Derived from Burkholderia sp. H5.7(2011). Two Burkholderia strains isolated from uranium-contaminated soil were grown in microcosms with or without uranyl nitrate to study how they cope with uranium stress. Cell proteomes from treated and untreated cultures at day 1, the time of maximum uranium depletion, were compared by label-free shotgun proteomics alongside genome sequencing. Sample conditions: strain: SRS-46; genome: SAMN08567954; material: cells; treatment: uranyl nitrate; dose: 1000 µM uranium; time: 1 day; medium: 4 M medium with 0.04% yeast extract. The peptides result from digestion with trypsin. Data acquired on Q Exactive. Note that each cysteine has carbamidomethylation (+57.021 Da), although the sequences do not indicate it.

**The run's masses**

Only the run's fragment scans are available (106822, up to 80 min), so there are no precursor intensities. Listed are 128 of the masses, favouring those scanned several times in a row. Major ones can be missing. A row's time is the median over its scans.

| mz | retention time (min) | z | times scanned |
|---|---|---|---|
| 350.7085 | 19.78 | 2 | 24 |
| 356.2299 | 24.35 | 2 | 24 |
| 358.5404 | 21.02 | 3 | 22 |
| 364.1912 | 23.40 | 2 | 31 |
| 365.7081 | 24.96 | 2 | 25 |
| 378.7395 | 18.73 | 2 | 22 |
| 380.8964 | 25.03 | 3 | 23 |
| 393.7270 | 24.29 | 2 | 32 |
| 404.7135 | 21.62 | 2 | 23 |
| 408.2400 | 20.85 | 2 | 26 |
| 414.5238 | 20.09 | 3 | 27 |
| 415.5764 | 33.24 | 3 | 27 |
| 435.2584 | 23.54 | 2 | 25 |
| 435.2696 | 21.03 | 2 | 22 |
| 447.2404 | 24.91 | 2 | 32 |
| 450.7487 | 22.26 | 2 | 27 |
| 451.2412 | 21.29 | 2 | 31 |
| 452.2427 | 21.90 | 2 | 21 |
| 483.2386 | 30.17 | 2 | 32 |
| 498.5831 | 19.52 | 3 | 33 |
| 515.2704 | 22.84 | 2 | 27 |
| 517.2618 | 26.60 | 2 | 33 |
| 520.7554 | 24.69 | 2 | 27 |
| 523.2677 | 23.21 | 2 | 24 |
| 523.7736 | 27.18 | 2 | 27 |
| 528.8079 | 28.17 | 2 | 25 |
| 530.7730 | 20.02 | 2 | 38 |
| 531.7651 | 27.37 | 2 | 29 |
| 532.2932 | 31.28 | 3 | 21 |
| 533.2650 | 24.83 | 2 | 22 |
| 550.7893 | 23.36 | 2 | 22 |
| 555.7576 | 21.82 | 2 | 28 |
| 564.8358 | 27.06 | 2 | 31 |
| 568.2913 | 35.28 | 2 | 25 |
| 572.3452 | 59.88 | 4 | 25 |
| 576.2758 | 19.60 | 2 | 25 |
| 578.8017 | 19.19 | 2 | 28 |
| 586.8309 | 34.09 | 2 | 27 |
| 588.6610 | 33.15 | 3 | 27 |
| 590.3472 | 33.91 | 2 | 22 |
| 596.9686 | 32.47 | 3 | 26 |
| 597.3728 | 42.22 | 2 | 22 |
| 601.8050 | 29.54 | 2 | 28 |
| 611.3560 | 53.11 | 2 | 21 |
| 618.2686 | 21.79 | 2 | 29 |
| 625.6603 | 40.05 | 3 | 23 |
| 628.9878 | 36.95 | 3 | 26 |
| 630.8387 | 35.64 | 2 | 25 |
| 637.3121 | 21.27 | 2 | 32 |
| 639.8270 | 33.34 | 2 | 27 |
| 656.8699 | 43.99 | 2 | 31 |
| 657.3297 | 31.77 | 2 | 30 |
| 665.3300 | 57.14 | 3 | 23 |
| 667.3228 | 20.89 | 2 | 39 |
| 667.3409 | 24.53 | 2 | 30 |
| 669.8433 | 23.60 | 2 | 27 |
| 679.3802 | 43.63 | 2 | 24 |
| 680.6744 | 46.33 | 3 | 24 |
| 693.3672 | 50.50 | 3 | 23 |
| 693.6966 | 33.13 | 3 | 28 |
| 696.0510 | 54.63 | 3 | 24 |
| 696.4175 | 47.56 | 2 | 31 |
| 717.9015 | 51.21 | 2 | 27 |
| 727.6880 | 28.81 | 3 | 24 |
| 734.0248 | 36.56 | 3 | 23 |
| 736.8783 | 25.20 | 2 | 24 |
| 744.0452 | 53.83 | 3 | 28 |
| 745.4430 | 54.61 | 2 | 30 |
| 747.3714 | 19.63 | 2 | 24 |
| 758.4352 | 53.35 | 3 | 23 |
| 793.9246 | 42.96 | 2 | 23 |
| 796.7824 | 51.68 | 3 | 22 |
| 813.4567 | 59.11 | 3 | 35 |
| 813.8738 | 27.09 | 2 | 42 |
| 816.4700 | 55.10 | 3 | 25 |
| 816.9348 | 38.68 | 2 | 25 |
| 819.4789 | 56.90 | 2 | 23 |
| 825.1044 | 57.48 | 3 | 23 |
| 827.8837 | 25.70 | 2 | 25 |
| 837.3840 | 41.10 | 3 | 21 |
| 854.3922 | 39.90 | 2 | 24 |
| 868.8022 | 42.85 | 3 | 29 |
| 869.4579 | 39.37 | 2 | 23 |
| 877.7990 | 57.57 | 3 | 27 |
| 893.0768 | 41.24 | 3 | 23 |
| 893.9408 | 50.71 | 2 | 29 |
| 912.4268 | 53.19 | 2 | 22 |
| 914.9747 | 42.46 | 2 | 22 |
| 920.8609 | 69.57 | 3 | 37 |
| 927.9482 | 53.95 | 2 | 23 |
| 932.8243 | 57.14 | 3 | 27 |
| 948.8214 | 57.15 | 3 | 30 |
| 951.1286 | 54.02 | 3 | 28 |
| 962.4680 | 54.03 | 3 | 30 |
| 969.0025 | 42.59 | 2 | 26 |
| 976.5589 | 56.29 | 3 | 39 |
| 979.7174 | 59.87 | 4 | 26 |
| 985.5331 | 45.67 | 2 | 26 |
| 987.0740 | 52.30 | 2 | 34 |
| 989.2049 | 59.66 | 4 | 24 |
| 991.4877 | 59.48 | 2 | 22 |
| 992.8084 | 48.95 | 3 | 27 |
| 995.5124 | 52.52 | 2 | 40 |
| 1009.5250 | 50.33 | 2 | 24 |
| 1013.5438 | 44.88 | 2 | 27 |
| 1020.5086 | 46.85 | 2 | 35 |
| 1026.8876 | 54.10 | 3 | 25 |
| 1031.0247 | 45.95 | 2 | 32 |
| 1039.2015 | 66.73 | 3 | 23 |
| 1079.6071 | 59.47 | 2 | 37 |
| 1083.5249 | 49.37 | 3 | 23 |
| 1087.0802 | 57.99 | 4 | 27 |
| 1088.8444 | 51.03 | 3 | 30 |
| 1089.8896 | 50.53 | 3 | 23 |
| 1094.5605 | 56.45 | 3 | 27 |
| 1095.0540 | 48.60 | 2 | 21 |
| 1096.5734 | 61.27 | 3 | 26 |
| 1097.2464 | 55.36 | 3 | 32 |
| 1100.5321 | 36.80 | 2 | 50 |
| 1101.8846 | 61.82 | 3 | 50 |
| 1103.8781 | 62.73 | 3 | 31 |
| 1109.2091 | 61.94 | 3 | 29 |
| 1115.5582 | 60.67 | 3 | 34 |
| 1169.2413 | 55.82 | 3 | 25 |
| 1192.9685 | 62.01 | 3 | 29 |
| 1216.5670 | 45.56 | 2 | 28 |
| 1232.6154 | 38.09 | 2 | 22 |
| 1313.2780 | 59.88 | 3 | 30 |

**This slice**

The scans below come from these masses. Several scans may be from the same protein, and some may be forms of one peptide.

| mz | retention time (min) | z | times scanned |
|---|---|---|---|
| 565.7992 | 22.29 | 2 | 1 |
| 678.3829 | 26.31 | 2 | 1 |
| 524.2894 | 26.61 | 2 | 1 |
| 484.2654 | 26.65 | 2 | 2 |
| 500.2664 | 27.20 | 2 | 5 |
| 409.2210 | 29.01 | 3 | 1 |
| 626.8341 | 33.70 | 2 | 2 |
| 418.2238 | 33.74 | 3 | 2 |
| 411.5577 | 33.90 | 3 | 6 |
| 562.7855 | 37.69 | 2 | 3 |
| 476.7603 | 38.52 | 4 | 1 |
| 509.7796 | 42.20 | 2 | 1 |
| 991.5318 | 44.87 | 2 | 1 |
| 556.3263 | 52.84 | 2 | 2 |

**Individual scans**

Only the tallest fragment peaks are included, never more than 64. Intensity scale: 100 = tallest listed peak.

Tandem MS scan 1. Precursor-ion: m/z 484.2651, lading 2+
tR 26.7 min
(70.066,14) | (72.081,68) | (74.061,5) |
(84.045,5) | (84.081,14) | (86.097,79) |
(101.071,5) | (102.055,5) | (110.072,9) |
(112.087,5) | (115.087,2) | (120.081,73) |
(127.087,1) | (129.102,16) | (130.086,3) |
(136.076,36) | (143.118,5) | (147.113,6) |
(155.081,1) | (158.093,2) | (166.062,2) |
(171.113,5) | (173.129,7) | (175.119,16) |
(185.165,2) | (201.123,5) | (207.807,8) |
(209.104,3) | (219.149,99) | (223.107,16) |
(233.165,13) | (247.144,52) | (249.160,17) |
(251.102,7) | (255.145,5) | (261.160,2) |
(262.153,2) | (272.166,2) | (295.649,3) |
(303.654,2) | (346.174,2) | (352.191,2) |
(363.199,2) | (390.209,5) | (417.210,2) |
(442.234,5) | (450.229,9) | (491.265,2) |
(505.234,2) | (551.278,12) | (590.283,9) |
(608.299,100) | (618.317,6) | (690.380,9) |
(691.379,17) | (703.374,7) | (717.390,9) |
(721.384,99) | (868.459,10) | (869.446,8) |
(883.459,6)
Assignment: VFIGTSTSR, probability 99%
Protein: Type VI secretion system tip protein VgrG (tssI, A0AAX2RLU1, Burkholderia cepacia)
Ions assigned: 72.081 -> imm. V; 74.061 -> imm. T; 86.097 -> imm. L/I; 112.087 -> imm. R-17; 120.081 -> imm. F; 143.118 -> int IG-28; 158.093 -> y1-17; 171.113 -> int IG; 175.119 -> y1; 219.149 -> a2; 233.165 -> int FI-28; 247.144 -> b2; 261.160 -> int FI; 262.153 -> y2; 295.649 -> y6-18^2; 346.174 -> y3-17; 352.191 -> y7-18^2; 363.199 -> y3; 450.229 -> y4; 551.278 -> y5; 590.283 -> y6-18; 608.299 -> y6; 703.374 -> y7-18; 721.384 -> y7; 868.459 -> y8

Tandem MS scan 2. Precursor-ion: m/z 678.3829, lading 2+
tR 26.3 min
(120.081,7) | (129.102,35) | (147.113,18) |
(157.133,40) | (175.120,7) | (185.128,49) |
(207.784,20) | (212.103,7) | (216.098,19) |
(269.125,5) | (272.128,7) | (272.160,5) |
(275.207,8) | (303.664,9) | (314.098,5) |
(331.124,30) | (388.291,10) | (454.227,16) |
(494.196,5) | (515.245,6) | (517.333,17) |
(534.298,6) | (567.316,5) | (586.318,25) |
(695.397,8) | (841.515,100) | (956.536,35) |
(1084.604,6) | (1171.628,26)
Assignment: LASQDPNIELKK, probability 99%
Protein: Type VI secretion system tip protein VgrG (tssI, A0AAX2RLU1, Burkholderia cepacia)
Ions assigned: 129.102 -> y1-18; 147.113 -> y1; 157.133 -> a2; 185.128 -> b2; 212.103 -> int PN; 216.098 -> int SQ; 272.160 -> b3; 275.207 -> y2; 331.124 -> int SQD; 388.291 -> y3; 454.227 -> int PNIE; 515.245 -> b5; 517.333 -> y4; 567.316 -> int PNIEL; 586.318 -> y10^2; 841.515 -> y7; 956.536 -> y8; 1084.604 -> y9; 1171.628 -> y10

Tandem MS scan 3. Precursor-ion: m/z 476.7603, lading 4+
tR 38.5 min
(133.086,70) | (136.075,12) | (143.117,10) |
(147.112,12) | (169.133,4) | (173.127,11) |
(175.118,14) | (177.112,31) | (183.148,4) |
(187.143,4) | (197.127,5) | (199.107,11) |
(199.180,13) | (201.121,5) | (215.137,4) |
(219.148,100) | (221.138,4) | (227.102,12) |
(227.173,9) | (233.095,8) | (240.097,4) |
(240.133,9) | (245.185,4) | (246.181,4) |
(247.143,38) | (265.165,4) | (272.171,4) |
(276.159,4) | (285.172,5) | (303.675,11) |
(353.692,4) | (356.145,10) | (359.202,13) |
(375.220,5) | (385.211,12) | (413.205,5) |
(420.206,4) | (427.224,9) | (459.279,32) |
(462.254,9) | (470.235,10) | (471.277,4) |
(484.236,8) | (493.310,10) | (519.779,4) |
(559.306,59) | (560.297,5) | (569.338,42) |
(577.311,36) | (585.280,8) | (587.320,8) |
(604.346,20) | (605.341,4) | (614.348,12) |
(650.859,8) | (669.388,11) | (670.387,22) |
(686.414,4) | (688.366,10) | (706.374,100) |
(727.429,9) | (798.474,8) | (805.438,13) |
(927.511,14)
Assignment: KFTVQFPEEKTPISPR, probability 99%
Protein: NADH-quinone oxidoreductase subunit I (nuoI, A0A104K4R4, Burkholderia ubonensis)
Ions assigned: 175.118 -> y1; 272.171 -> y2; 285.172 -> y5^2; 356.145 -> int PEE; 359.202 -> y3; 385.211 -> y10^3; 484.236 -> int PEEK; 519.779 -> y9-18^2; 569.338 -> y5; 577.311 -> y10^2; 587.320 -> b5-17; 604.346 -> b5; 670.387 -> y6; 798.474 -> y7; 927.511 -> y8
Probably mixed in: FVFPSVEK, 2+, precursor 476.76. Ions: 147.112 -> y1; 247.143 -> b2; 375.220 -> y3; 462.254 -> y4; 559.306 -> y5; 706.374 -> y6; 805.438 -> y7

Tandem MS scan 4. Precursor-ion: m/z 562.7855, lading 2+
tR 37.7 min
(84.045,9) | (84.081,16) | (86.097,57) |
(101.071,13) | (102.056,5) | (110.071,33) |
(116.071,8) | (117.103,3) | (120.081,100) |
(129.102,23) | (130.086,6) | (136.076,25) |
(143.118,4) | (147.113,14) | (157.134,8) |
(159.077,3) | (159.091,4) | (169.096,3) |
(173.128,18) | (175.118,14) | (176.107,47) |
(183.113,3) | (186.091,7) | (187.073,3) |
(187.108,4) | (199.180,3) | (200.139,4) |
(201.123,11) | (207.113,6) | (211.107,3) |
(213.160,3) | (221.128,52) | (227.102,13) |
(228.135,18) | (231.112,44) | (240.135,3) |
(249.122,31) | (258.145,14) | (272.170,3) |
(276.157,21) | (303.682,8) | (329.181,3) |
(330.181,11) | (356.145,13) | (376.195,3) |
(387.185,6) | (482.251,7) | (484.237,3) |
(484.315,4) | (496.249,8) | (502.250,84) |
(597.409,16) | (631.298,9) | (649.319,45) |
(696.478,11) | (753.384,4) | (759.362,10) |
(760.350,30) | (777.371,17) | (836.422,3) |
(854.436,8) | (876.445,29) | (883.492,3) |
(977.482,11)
Assignment: FTVQFPEEK, probability 99%
Protein: NADH-quinone oxidoreductase subunit I (nuoI, A0A104K4R4, Burkholderia ubonensis)
Ions assigned: 84.045 -> imm. E-18; 84.081 -> imm. K-17; 101.071 -> imm. Q; 102.056 -> imm. E; 120.081 -> imm. F; 129.102 -> y1-18; 130.086 -> y1-17; 147.113 -> y1; 173.128 -> int TV-28; 183.113 -> int TV-18; 200.139 -> int VQ-28; 201.123 -> int TV; 221.128 -> a2; 227.102 -> int PE; 228.135 -> int VQ; 231.112 -> b2-18; 249.122 -> b2; 258.145 -> y2-18; 276.157 -> y2; 329.181 -> int TVQ; 330.181 -> b3-18; 356.145 -> int PEE; 387.185 -> y3-18; 484.237 -> y4-18; 502.250 -> y4; 649.319 -> y5; 759.362 -> y6-18; 760.350 -> y6-17; 777.371 -> y6; 876.445 -> y7; 977.482 -> y8
Probably mixed in: DIRPAAETHVLVIPR, 3+, precursor 562.99. Ions: 175.118 -> y1; 272.170 -> y2; 597.409 -> y5; 696.478 -> y6; 753.384 -> b7; 854.436 -> b8

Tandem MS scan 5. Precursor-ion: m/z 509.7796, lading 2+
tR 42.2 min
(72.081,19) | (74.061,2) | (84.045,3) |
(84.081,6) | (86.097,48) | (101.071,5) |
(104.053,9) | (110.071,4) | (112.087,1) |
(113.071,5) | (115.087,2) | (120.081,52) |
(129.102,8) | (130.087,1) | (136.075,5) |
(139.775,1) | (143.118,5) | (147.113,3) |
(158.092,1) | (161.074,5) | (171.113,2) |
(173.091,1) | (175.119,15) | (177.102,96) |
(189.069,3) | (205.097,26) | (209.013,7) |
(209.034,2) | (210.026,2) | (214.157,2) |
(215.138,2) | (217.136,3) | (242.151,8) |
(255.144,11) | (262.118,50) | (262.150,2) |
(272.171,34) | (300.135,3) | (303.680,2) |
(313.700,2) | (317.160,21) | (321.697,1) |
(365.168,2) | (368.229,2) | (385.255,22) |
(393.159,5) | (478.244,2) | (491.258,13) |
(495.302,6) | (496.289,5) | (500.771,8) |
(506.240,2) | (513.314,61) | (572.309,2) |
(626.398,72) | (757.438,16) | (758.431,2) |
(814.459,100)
Assignment: GFGMIQIPR, probability 90%; GFGMIQLPR, probability 5%
Protein: Type VI secretion system tip protein VgrG (tssI, A0AAX2RLU1, Burkholderia cepacia)
Ions assigned, assuming the first: 84.045 -> imm. Q-17; 86.097 -> imm. L/I; 101.071 -> imm. Q; 104.053 -> imm. M; 112.087 -> imm. R-17; 120.081 -> imm. F; 158.092 -> y1-17; 161.074 -> int GM-28; 175.119 -> y1; 177.102 -> a2; 189.069 -> int GM; 205.097 -> b2; 214.157 -> int IQ-28; 242.151 -> int IQ; 255.144 -> y2-17; 262.118 -> b3; 272.171 -> y2; 313.700 -> y5^2; 368.229 -> y3-17; 385.255 -> y3; 393.159 -> b4; 495.302 -> y4-18; 496.289 -> y4-17; 500.771 -> precursor-18^2; 506.240 -> b5; 513.314 -> y4; 626.398 -> y5; 757.438 -> y6; 814.459 -> y7

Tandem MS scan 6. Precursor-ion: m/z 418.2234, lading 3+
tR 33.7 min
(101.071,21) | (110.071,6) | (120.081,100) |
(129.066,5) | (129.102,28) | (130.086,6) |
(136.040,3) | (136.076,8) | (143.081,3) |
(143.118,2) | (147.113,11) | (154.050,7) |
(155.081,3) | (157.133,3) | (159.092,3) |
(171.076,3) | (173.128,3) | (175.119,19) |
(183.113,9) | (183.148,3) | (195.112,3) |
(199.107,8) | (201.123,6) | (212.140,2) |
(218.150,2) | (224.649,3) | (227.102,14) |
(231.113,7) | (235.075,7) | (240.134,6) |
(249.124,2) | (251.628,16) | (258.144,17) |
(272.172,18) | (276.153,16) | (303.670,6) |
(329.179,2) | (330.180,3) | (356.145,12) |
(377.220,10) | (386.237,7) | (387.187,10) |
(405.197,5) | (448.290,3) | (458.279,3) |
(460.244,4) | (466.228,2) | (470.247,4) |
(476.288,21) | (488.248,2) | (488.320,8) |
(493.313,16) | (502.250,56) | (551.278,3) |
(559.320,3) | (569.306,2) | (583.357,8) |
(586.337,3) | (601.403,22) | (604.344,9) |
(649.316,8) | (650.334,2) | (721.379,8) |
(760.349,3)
Compared with scan 4, this peptide measures about 128.09 Da heavier. Shared peaks include that scan's y1, y2, y4 and y5. Shifted by that mass: that scan's b2 to 377.220 (b3 here).
Assignment: KFTVQFPEEK, probability 99%
Protein: NADH-quinone oxidoreductase subunit I (nuoI, A0A104K4R4, Burkholderia ubonensis)
Ions assigned: 101.071 -> imm. Q; 120.081 -> imm. F; 129.102 -> y1-18; 130.086 -> y1-17; 147.113 -> y1; 173.128 -> int TV-28; 183.113 -> int TV-18; 199.107 -> int PE-28; 201.123 -> int TV; 227.102 -> int PE; 231.113 -> int FT-18; 249.124 -> int FT; 251.628 -> y4^2; 258.144 -> y2-18; 276.153 -> y2; 329.179 -> int TVQ; 356.145 -> int PEE; 377.220 -> b3; 387.187 -> y3-18; 405.197 -> y3; 448.290 -> a4; 458.279 -> b4-18; 476.288 -> b4; 502.250 -> y4; 586.337 -> b5-18; 604.344 -> b5; 649.316 -> y5; 760.349 -> y6-17

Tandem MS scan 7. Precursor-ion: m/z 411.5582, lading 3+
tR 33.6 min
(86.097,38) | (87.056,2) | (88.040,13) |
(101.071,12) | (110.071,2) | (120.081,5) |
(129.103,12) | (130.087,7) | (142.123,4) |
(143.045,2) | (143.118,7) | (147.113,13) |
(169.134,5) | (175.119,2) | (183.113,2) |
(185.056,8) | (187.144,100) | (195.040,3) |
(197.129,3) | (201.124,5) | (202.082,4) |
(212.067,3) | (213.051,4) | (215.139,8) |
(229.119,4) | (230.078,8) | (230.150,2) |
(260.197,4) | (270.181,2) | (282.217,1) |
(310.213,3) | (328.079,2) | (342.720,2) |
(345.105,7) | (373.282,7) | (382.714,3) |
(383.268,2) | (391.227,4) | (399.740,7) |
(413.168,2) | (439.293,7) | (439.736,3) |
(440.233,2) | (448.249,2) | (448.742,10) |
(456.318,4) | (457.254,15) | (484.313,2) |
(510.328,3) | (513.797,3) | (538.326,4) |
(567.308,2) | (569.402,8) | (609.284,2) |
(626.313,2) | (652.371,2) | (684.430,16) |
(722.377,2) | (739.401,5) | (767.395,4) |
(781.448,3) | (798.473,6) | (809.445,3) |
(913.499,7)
Assignment: unknown

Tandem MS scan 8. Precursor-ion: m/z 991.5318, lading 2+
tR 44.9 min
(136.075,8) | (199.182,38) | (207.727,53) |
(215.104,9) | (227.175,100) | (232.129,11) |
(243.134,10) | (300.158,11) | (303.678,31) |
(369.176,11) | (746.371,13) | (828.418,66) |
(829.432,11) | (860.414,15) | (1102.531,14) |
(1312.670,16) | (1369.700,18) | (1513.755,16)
Assignment: LLIEGSGPIEINGKDVDVN, probability 90%
Protein: Type VI secretion system tip protein VgrG (tssI, A0AAX2RLU1, Burkholderia cepacia)
Ions assigned: 199.182 -> a2; 215.104 -> y2-17; 227.175 -> b2; 232.129 -> y2; 243.134 -> int IE; 300.158 -> int IEG; 746.371 -> y7; 860.414 -> y8; 1102.531 -> y10; 1312.670 -> y12; 1369.700 -> y13; 1513.755 -> y15

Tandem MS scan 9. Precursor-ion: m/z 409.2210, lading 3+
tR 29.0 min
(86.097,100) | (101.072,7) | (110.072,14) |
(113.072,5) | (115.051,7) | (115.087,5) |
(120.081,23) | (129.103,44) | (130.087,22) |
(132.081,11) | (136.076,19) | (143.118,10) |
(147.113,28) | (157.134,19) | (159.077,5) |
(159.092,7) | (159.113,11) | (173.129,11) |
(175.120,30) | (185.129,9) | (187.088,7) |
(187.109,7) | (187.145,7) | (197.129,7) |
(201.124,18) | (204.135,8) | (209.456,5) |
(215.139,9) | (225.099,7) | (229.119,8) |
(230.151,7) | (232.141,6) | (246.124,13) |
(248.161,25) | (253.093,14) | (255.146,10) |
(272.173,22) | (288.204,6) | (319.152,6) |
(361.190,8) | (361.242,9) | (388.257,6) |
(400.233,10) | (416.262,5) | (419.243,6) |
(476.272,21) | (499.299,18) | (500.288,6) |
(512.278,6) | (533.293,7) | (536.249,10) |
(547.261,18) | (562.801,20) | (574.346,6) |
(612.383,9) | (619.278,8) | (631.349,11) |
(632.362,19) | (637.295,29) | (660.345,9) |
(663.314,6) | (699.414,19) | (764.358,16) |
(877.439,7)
Assignment: TTRYDIDLTK, probability 99%
Protein: NADH-quinone oxidoreductase subunit I (nuoI, A0A104K4R4, Burkholderia ubonensis)
Ions assigned: 86.097 -> imm. L/I; 129.103 -> y1-18; 130.087 -> y1-17; 136.076 -> imm. Y; 147.113 -> y1; 230.151 -> y2-18; 248.161 -> y2; 319.152 -> b5^2; 361.242 -> y3; 476.272 -> y4; 512.278 -> y8^2; 536.249 -> int TRYD; 562.801 -> y9^2; 637.295 -> b5

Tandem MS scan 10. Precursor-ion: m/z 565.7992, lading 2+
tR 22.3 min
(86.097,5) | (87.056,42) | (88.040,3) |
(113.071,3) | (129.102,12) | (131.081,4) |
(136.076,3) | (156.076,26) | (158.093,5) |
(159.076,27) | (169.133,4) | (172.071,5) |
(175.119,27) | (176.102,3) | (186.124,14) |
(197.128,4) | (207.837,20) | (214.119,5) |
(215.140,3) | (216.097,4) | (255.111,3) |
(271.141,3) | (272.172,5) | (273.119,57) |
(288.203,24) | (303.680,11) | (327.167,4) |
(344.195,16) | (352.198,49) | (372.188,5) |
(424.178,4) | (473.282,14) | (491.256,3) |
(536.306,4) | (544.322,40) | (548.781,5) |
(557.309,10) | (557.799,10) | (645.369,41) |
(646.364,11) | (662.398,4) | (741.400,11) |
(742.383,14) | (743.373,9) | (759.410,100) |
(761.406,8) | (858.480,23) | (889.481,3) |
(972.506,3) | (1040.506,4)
Assignment: TGNVNTANAIR, probability 99%
Protein: Type VI secretion system tip protein VgrG (tssI, A0AAX2RLU1, Burkholderia cepacia)
Ions assigned: 86.097 -> imm. L/I; 87.056 -> imm. N; 131.081 -> a2; 158.093 -> y1-17; 159.076 -> b2; 172.071 -> int GN; 175.119 -> y1; 186.124 -> int NV-28; 214.119 -> int NV; 216.097 -> int NT; 255.111 -> b3-18; 271.141 -> int GNV; 273.119 -> b3; 288.203 -> y2; 344.195 -> a4; 372.188 -> b4; 473.282 -> y4; 544.322 -> y5; 645.369 -> y6; 741.400 -> y7-18; 742.383 -> y7-17; 759.410 -> y7; 858.480 -> y8

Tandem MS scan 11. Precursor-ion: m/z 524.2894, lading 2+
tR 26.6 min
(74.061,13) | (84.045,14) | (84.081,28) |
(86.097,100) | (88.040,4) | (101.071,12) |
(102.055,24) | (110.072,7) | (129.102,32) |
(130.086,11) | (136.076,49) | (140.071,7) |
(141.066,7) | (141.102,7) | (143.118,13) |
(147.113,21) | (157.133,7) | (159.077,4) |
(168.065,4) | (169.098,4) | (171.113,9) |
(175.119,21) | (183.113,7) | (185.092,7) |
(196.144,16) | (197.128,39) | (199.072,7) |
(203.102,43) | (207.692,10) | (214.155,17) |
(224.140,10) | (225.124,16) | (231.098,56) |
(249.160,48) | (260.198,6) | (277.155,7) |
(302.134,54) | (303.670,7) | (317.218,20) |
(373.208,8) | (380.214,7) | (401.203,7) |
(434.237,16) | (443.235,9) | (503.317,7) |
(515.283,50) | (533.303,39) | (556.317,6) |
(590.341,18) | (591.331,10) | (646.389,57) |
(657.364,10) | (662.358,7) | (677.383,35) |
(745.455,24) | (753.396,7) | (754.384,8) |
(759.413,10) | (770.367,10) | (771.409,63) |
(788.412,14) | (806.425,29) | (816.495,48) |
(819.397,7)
Assignment: QLESSSVGLK, probability 99%
Protein: Type VI secretion system tip protein VgrG (tssI, A0AAX2RLU1, Burkholderia cepacia)
Ions assigned: 84.045 -> imm. E-18; 84.081 -> imm. K-17; 86.097 -> imm. L/I; 101.071 -> a1; 102.055 -> imm. E; 129.102 -> y1-18; 130.086 -> y1-17; 147.113 -> y1; 214.155 -> a2; 224.140 -> b2-18; 225.124 -> b2-17; 260.198 -> y2; 317.218 -> y3; 503.317 -> y5; 515.283 -> precursor-18^2; 677.383 -> y7; 770.367 -> b8-18; 788.412 -> y8-18; 806.425 -> y8

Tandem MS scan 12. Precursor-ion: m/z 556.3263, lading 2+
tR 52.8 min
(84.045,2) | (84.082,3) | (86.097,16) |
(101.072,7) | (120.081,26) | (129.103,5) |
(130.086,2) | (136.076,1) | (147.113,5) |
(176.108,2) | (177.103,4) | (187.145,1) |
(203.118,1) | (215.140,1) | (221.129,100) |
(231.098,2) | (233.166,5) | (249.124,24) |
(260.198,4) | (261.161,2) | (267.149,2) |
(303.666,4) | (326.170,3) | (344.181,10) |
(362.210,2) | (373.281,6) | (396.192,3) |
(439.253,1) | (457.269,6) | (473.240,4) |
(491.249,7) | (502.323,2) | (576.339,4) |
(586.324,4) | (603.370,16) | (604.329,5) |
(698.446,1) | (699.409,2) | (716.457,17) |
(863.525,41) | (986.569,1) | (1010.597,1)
Assignment: TFFLTELLK, probability 99%
Protein: NADH-quinone oxidoreductase subunit I (nuoI, A0A104K4R4, Burkholderia ubonensis)
Ions assigned: 84.045 -> imm. E-18; 84.082 -> imm. K-17; 86.097 -> imm. L/I; 120.081 -> imm. F; 129.103 -> y1-18; 130.086 -> y1-17; 147.113 -> y1; 187.145 -> int LT-28; 215.140 -> int LT; 221.129 -> a2; 231.098 -> int TE; 233.166 -> int FL-28; 249.124 -> b2; 260.198 -> y2; 261.161 -> int FL; 326.170 -> int LTE-18; 344.181 -> int LTE; 362.210 -> int FLT; 373.281 -> y3; 396.192 -> b3; 457.269 -> int LTEL; 491.249 -> int FLTE; 502.323 -> y4; 603.370 -> y5; 698.446 -> y6-18; 716.457 -> y6; 863.525 -> y7; 1010.597 -> y8

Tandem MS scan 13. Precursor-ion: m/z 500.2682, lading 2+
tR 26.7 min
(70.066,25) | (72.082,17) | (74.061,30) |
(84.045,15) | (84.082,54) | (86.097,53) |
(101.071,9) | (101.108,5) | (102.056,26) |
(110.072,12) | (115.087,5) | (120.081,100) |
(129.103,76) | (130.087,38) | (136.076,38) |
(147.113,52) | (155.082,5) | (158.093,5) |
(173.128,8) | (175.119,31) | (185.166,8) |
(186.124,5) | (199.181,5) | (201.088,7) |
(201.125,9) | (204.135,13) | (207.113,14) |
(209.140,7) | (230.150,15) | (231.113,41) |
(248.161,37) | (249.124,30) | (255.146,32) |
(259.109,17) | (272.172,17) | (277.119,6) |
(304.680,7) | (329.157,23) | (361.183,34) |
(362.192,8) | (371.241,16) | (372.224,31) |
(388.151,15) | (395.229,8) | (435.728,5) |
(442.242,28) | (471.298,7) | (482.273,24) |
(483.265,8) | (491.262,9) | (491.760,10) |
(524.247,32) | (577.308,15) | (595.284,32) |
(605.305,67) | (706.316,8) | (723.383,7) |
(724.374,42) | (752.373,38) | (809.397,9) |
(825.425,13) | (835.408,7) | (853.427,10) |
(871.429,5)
Assignment: RGDLYFTK, probability 99%
Protein: NADH-quinone oxidoreductase subunit I (nuoI, A0A104K4R4, Burkholderia ubonensis)
Ions assigned: 74.061 -> imm. T; 84.082 -> imm. K-17; 86.097 -> imm. L/I; 101.108 -> imm. K; 120.081 -> imm. F; 129.103 -> y1-18; 130.087 -> y1-17; 136.076 -> imm. Y; 147.113 -> y1; 230.150 -> y2-18; 248.161 -> y2; 329.157 -> b3; 395.229 -> y3; 442.242 -> b4; 491.262 -> precursor-18^2; 491.760 -> precursor-18^2 iso1; 577.308 -> a5; 605.305 -> b5; 724.374 -> a6; 752.373 -> b6; 825.425 -> a7; 835.408 -> b7-18; 853.427 -> b7

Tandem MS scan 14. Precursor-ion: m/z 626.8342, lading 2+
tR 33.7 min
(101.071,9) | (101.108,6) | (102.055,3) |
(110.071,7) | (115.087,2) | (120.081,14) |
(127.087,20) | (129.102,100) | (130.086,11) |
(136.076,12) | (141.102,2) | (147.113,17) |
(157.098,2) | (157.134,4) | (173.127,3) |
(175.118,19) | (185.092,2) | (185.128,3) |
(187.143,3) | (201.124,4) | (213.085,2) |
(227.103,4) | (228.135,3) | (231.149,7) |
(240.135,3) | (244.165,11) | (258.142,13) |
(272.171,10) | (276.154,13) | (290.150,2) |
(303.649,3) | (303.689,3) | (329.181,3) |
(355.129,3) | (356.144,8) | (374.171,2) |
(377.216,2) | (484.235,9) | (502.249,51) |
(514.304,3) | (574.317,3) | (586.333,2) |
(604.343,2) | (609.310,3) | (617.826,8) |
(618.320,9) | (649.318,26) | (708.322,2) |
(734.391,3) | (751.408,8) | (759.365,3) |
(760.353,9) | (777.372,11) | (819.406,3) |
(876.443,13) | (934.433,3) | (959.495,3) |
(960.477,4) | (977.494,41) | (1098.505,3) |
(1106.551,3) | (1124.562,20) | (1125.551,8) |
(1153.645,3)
Same neutral mass as scan 6, in a different charge state and at about the same time. Recurring here: scan 6's b3, b5, y1, y2, y4 and y5.
Assignment: KFTVQFPEEK, probability 99%
Protein: NADH-quinone oxidoreductase subunit I (nuoI, A0A104K4R4, Burkholderia ubonensis)
Ions assigned: 101.071 -> imm. Q; 101.108 -> a1; 102.055 -> imm. E; 120.081 -> imm. F; 129.102 -> y1-18; 130.086 -> y1-17; 147.113 -> y1; 173.127 -> int TV-28; 201.124 -> int TV; 227.103 -> int PE; 228.135 -> int VQ; 258.142 -> y2-18; 276.154 -> y2; 329.181 -> int TVQ; 356.144 -> int PEE; 374.171 -> int FPE; 377.216 -> b3; 484.235 -> y4-18; 502.249 -> y4; 586.333 -> b5-18; 604.343 -> b5; 617.826 -> precursor-18^2; 618.320 -> precursor-17^2; 649.318 -> y5; 734.391 -> b6-17; 751.408 -> b6; 759.365 -> y6-18; 760.353 -> y6-17; 777.372 -> y6; 876.443 -> y7; 959.495 -> b8-18; 960.477 -> b8-17; 977.494 -> b8; 1106.551 -> b9; 1124.562 -> y9

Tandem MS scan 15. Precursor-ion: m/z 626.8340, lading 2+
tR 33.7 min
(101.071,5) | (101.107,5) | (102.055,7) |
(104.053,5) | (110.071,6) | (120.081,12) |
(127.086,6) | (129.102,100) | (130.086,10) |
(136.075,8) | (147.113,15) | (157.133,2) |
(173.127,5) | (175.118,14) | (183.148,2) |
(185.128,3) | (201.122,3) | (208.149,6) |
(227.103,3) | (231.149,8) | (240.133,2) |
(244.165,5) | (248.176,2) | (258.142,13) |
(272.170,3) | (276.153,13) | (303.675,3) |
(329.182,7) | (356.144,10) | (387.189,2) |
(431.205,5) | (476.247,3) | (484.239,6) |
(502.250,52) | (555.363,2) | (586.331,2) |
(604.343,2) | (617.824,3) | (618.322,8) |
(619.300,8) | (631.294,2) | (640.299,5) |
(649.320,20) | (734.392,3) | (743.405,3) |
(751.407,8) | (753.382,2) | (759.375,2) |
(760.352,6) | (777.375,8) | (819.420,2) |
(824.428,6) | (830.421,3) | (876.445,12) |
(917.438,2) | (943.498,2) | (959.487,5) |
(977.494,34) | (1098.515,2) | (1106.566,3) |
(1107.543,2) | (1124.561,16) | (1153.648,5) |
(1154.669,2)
Same precursor as scan 14 and at about the same time. Recurring here: scan 14's b9, y1, y2, y4, y5, y6, y7 and y9.
Assignment: KFTVQFPEEK, probability 99%
Protein: NADH-quinone oxidoreductase subunit I (nuoI, A0A104K4R4, Burkholderia ubonensis)
Ions assigned: 101.071 -> imm. Q; 101.107 -> a1; 102.055 -> imm. E; 120.081 -> imm. F; 129.102 -> y1-18; 130.086 -> y1-17; 147.113 -> y1; 173.127 -> int TV-28; 201.122 -> int TV; 227.103 -> int PE; 248.176 -> a2; 258.142 -> y2-18; 276.153 -> y2; 329.182 -> int TVQ; 356.144 -> int PEE; 387.189 -> y3-18; 476.247 -> int FTVQ; 484.239 -> y4-18; 502.250 -> y4; 586.331 -> b5-18; 604.343 -> b5; 617.824 -> precursor-18^2; 618.322 -> precursor-17^2; 649.320 -> y5; 734.392 -> b6-17; 751.407 -> b6; 759.375 -> y6-18; 760.352 -> y6-17; 777.375 -> y6; 876.445 -> y7; 959.487 -> b8-18; 977.494 -> b8; 1106.566 -> b9; 1107.543 -> y9-17; 1124.561 -> y9

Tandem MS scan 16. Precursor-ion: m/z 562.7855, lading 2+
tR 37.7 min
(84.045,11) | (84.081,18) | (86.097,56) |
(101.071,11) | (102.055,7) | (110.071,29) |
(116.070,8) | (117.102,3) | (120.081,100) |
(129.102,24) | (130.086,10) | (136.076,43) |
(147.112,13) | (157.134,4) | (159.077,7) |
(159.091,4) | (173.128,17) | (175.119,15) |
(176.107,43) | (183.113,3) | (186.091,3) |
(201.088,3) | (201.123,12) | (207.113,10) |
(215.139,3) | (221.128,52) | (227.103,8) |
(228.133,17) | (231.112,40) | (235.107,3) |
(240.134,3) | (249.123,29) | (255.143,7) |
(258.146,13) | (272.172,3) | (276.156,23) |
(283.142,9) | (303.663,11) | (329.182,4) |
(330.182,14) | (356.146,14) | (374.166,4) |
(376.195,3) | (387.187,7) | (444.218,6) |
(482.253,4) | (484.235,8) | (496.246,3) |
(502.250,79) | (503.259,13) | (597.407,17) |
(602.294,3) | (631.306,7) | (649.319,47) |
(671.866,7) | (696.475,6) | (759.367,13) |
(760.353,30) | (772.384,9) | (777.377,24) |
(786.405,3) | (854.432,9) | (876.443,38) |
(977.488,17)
Same precursor as scan 4 and at about the same time. Recurring here: scan 4's b2, y1, y2, y4, y5, y6, y7 and y8.
Assignment: FTVQFPEEK, probability 99%
Protein: NADH-quinone oxidoreductase subunit I (nuoI, A0A104K4R4, Burkholderia ubonensis)
Ions assigned: 84.045 -> imm. E-18; 84.081 -> imm. K-17; 101.071 -> imm. Q; 102.055 -> imm. E; 120.081 -> imm. F; 129.102 -> y1-18; 130.086 -> y1-17; 147.112 -> y1; 173.128 -> int TV-28; 183.113 -> int TV-18; 201.123 -> int TV; 221.128 -> a2; 227.103 -> int PE; 228.133 -> int VQ; 231.112 -> b2-18; 249.123 -> b2; 258.146 -> y2-18; 276.156 -> y2; 329.182 -> int TVQ; 330.182 -> b3-18; 356.146 -> int PEE; 387.187 -> y3-18; 484.235 -> y4-18; 502.250 -> y4; 631.306 -> y5-18; 649.319 -> y5; 759.367 -> y6-18; 760.353 -> y6-17; 777.377 -> y6; 876.443 -> y7; 977.488 -> y8

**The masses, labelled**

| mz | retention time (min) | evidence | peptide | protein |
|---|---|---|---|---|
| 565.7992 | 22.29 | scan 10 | TGNVNTANAIR | tssI |
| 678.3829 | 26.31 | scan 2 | LASQDPNIELKK | tssI |
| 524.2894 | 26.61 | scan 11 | QLESSSVGLK | tssI |
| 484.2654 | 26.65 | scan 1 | VFIGTSTSR | tssI |
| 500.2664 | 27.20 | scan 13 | RGDLYFTK | nuoI |
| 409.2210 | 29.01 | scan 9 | TTRYDIDLTK | nuoI |
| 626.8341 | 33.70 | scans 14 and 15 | KFTVQFPEEK | nuoI |
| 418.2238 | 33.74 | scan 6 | KFTVQFPEEK | nuoI |
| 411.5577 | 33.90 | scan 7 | unassigned | - |
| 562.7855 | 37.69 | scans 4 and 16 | FTVQFPEEK | nuoI |
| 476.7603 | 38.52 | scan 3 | KFTVQFPEEKTPISPR | nuoI |
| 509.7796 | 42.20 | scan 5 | GFGMIQIPR | tssI |
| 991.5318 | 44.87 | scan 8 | LLIEGSGPIEINGKDVDVN | tssI |
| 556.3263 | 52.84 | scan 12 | TFFLTELLK | nuoI |

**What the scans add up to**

- Scans 1, 2, 5, 8, 10 and 11: 6 peptides of Type VI secretion system tip protein VgrG (tssI, A0AAX2RLU1, Burkholderia cepacia). These scans cover residues 51-62, 235-244, 305-313, 439-447, 497-507 and 685-703 of its 703 residues.
- Scans 3, 4, 6, 9, 12, 13, 14, 15 and 16: 6 peptides of NADH-quinone oxidoreductase subunit I (nuoI, A0A104K4R4, Burkholderia ubonensis). These scans cover residues 10-18, 31-46, 92-101 and 130-137 of its 162 residues.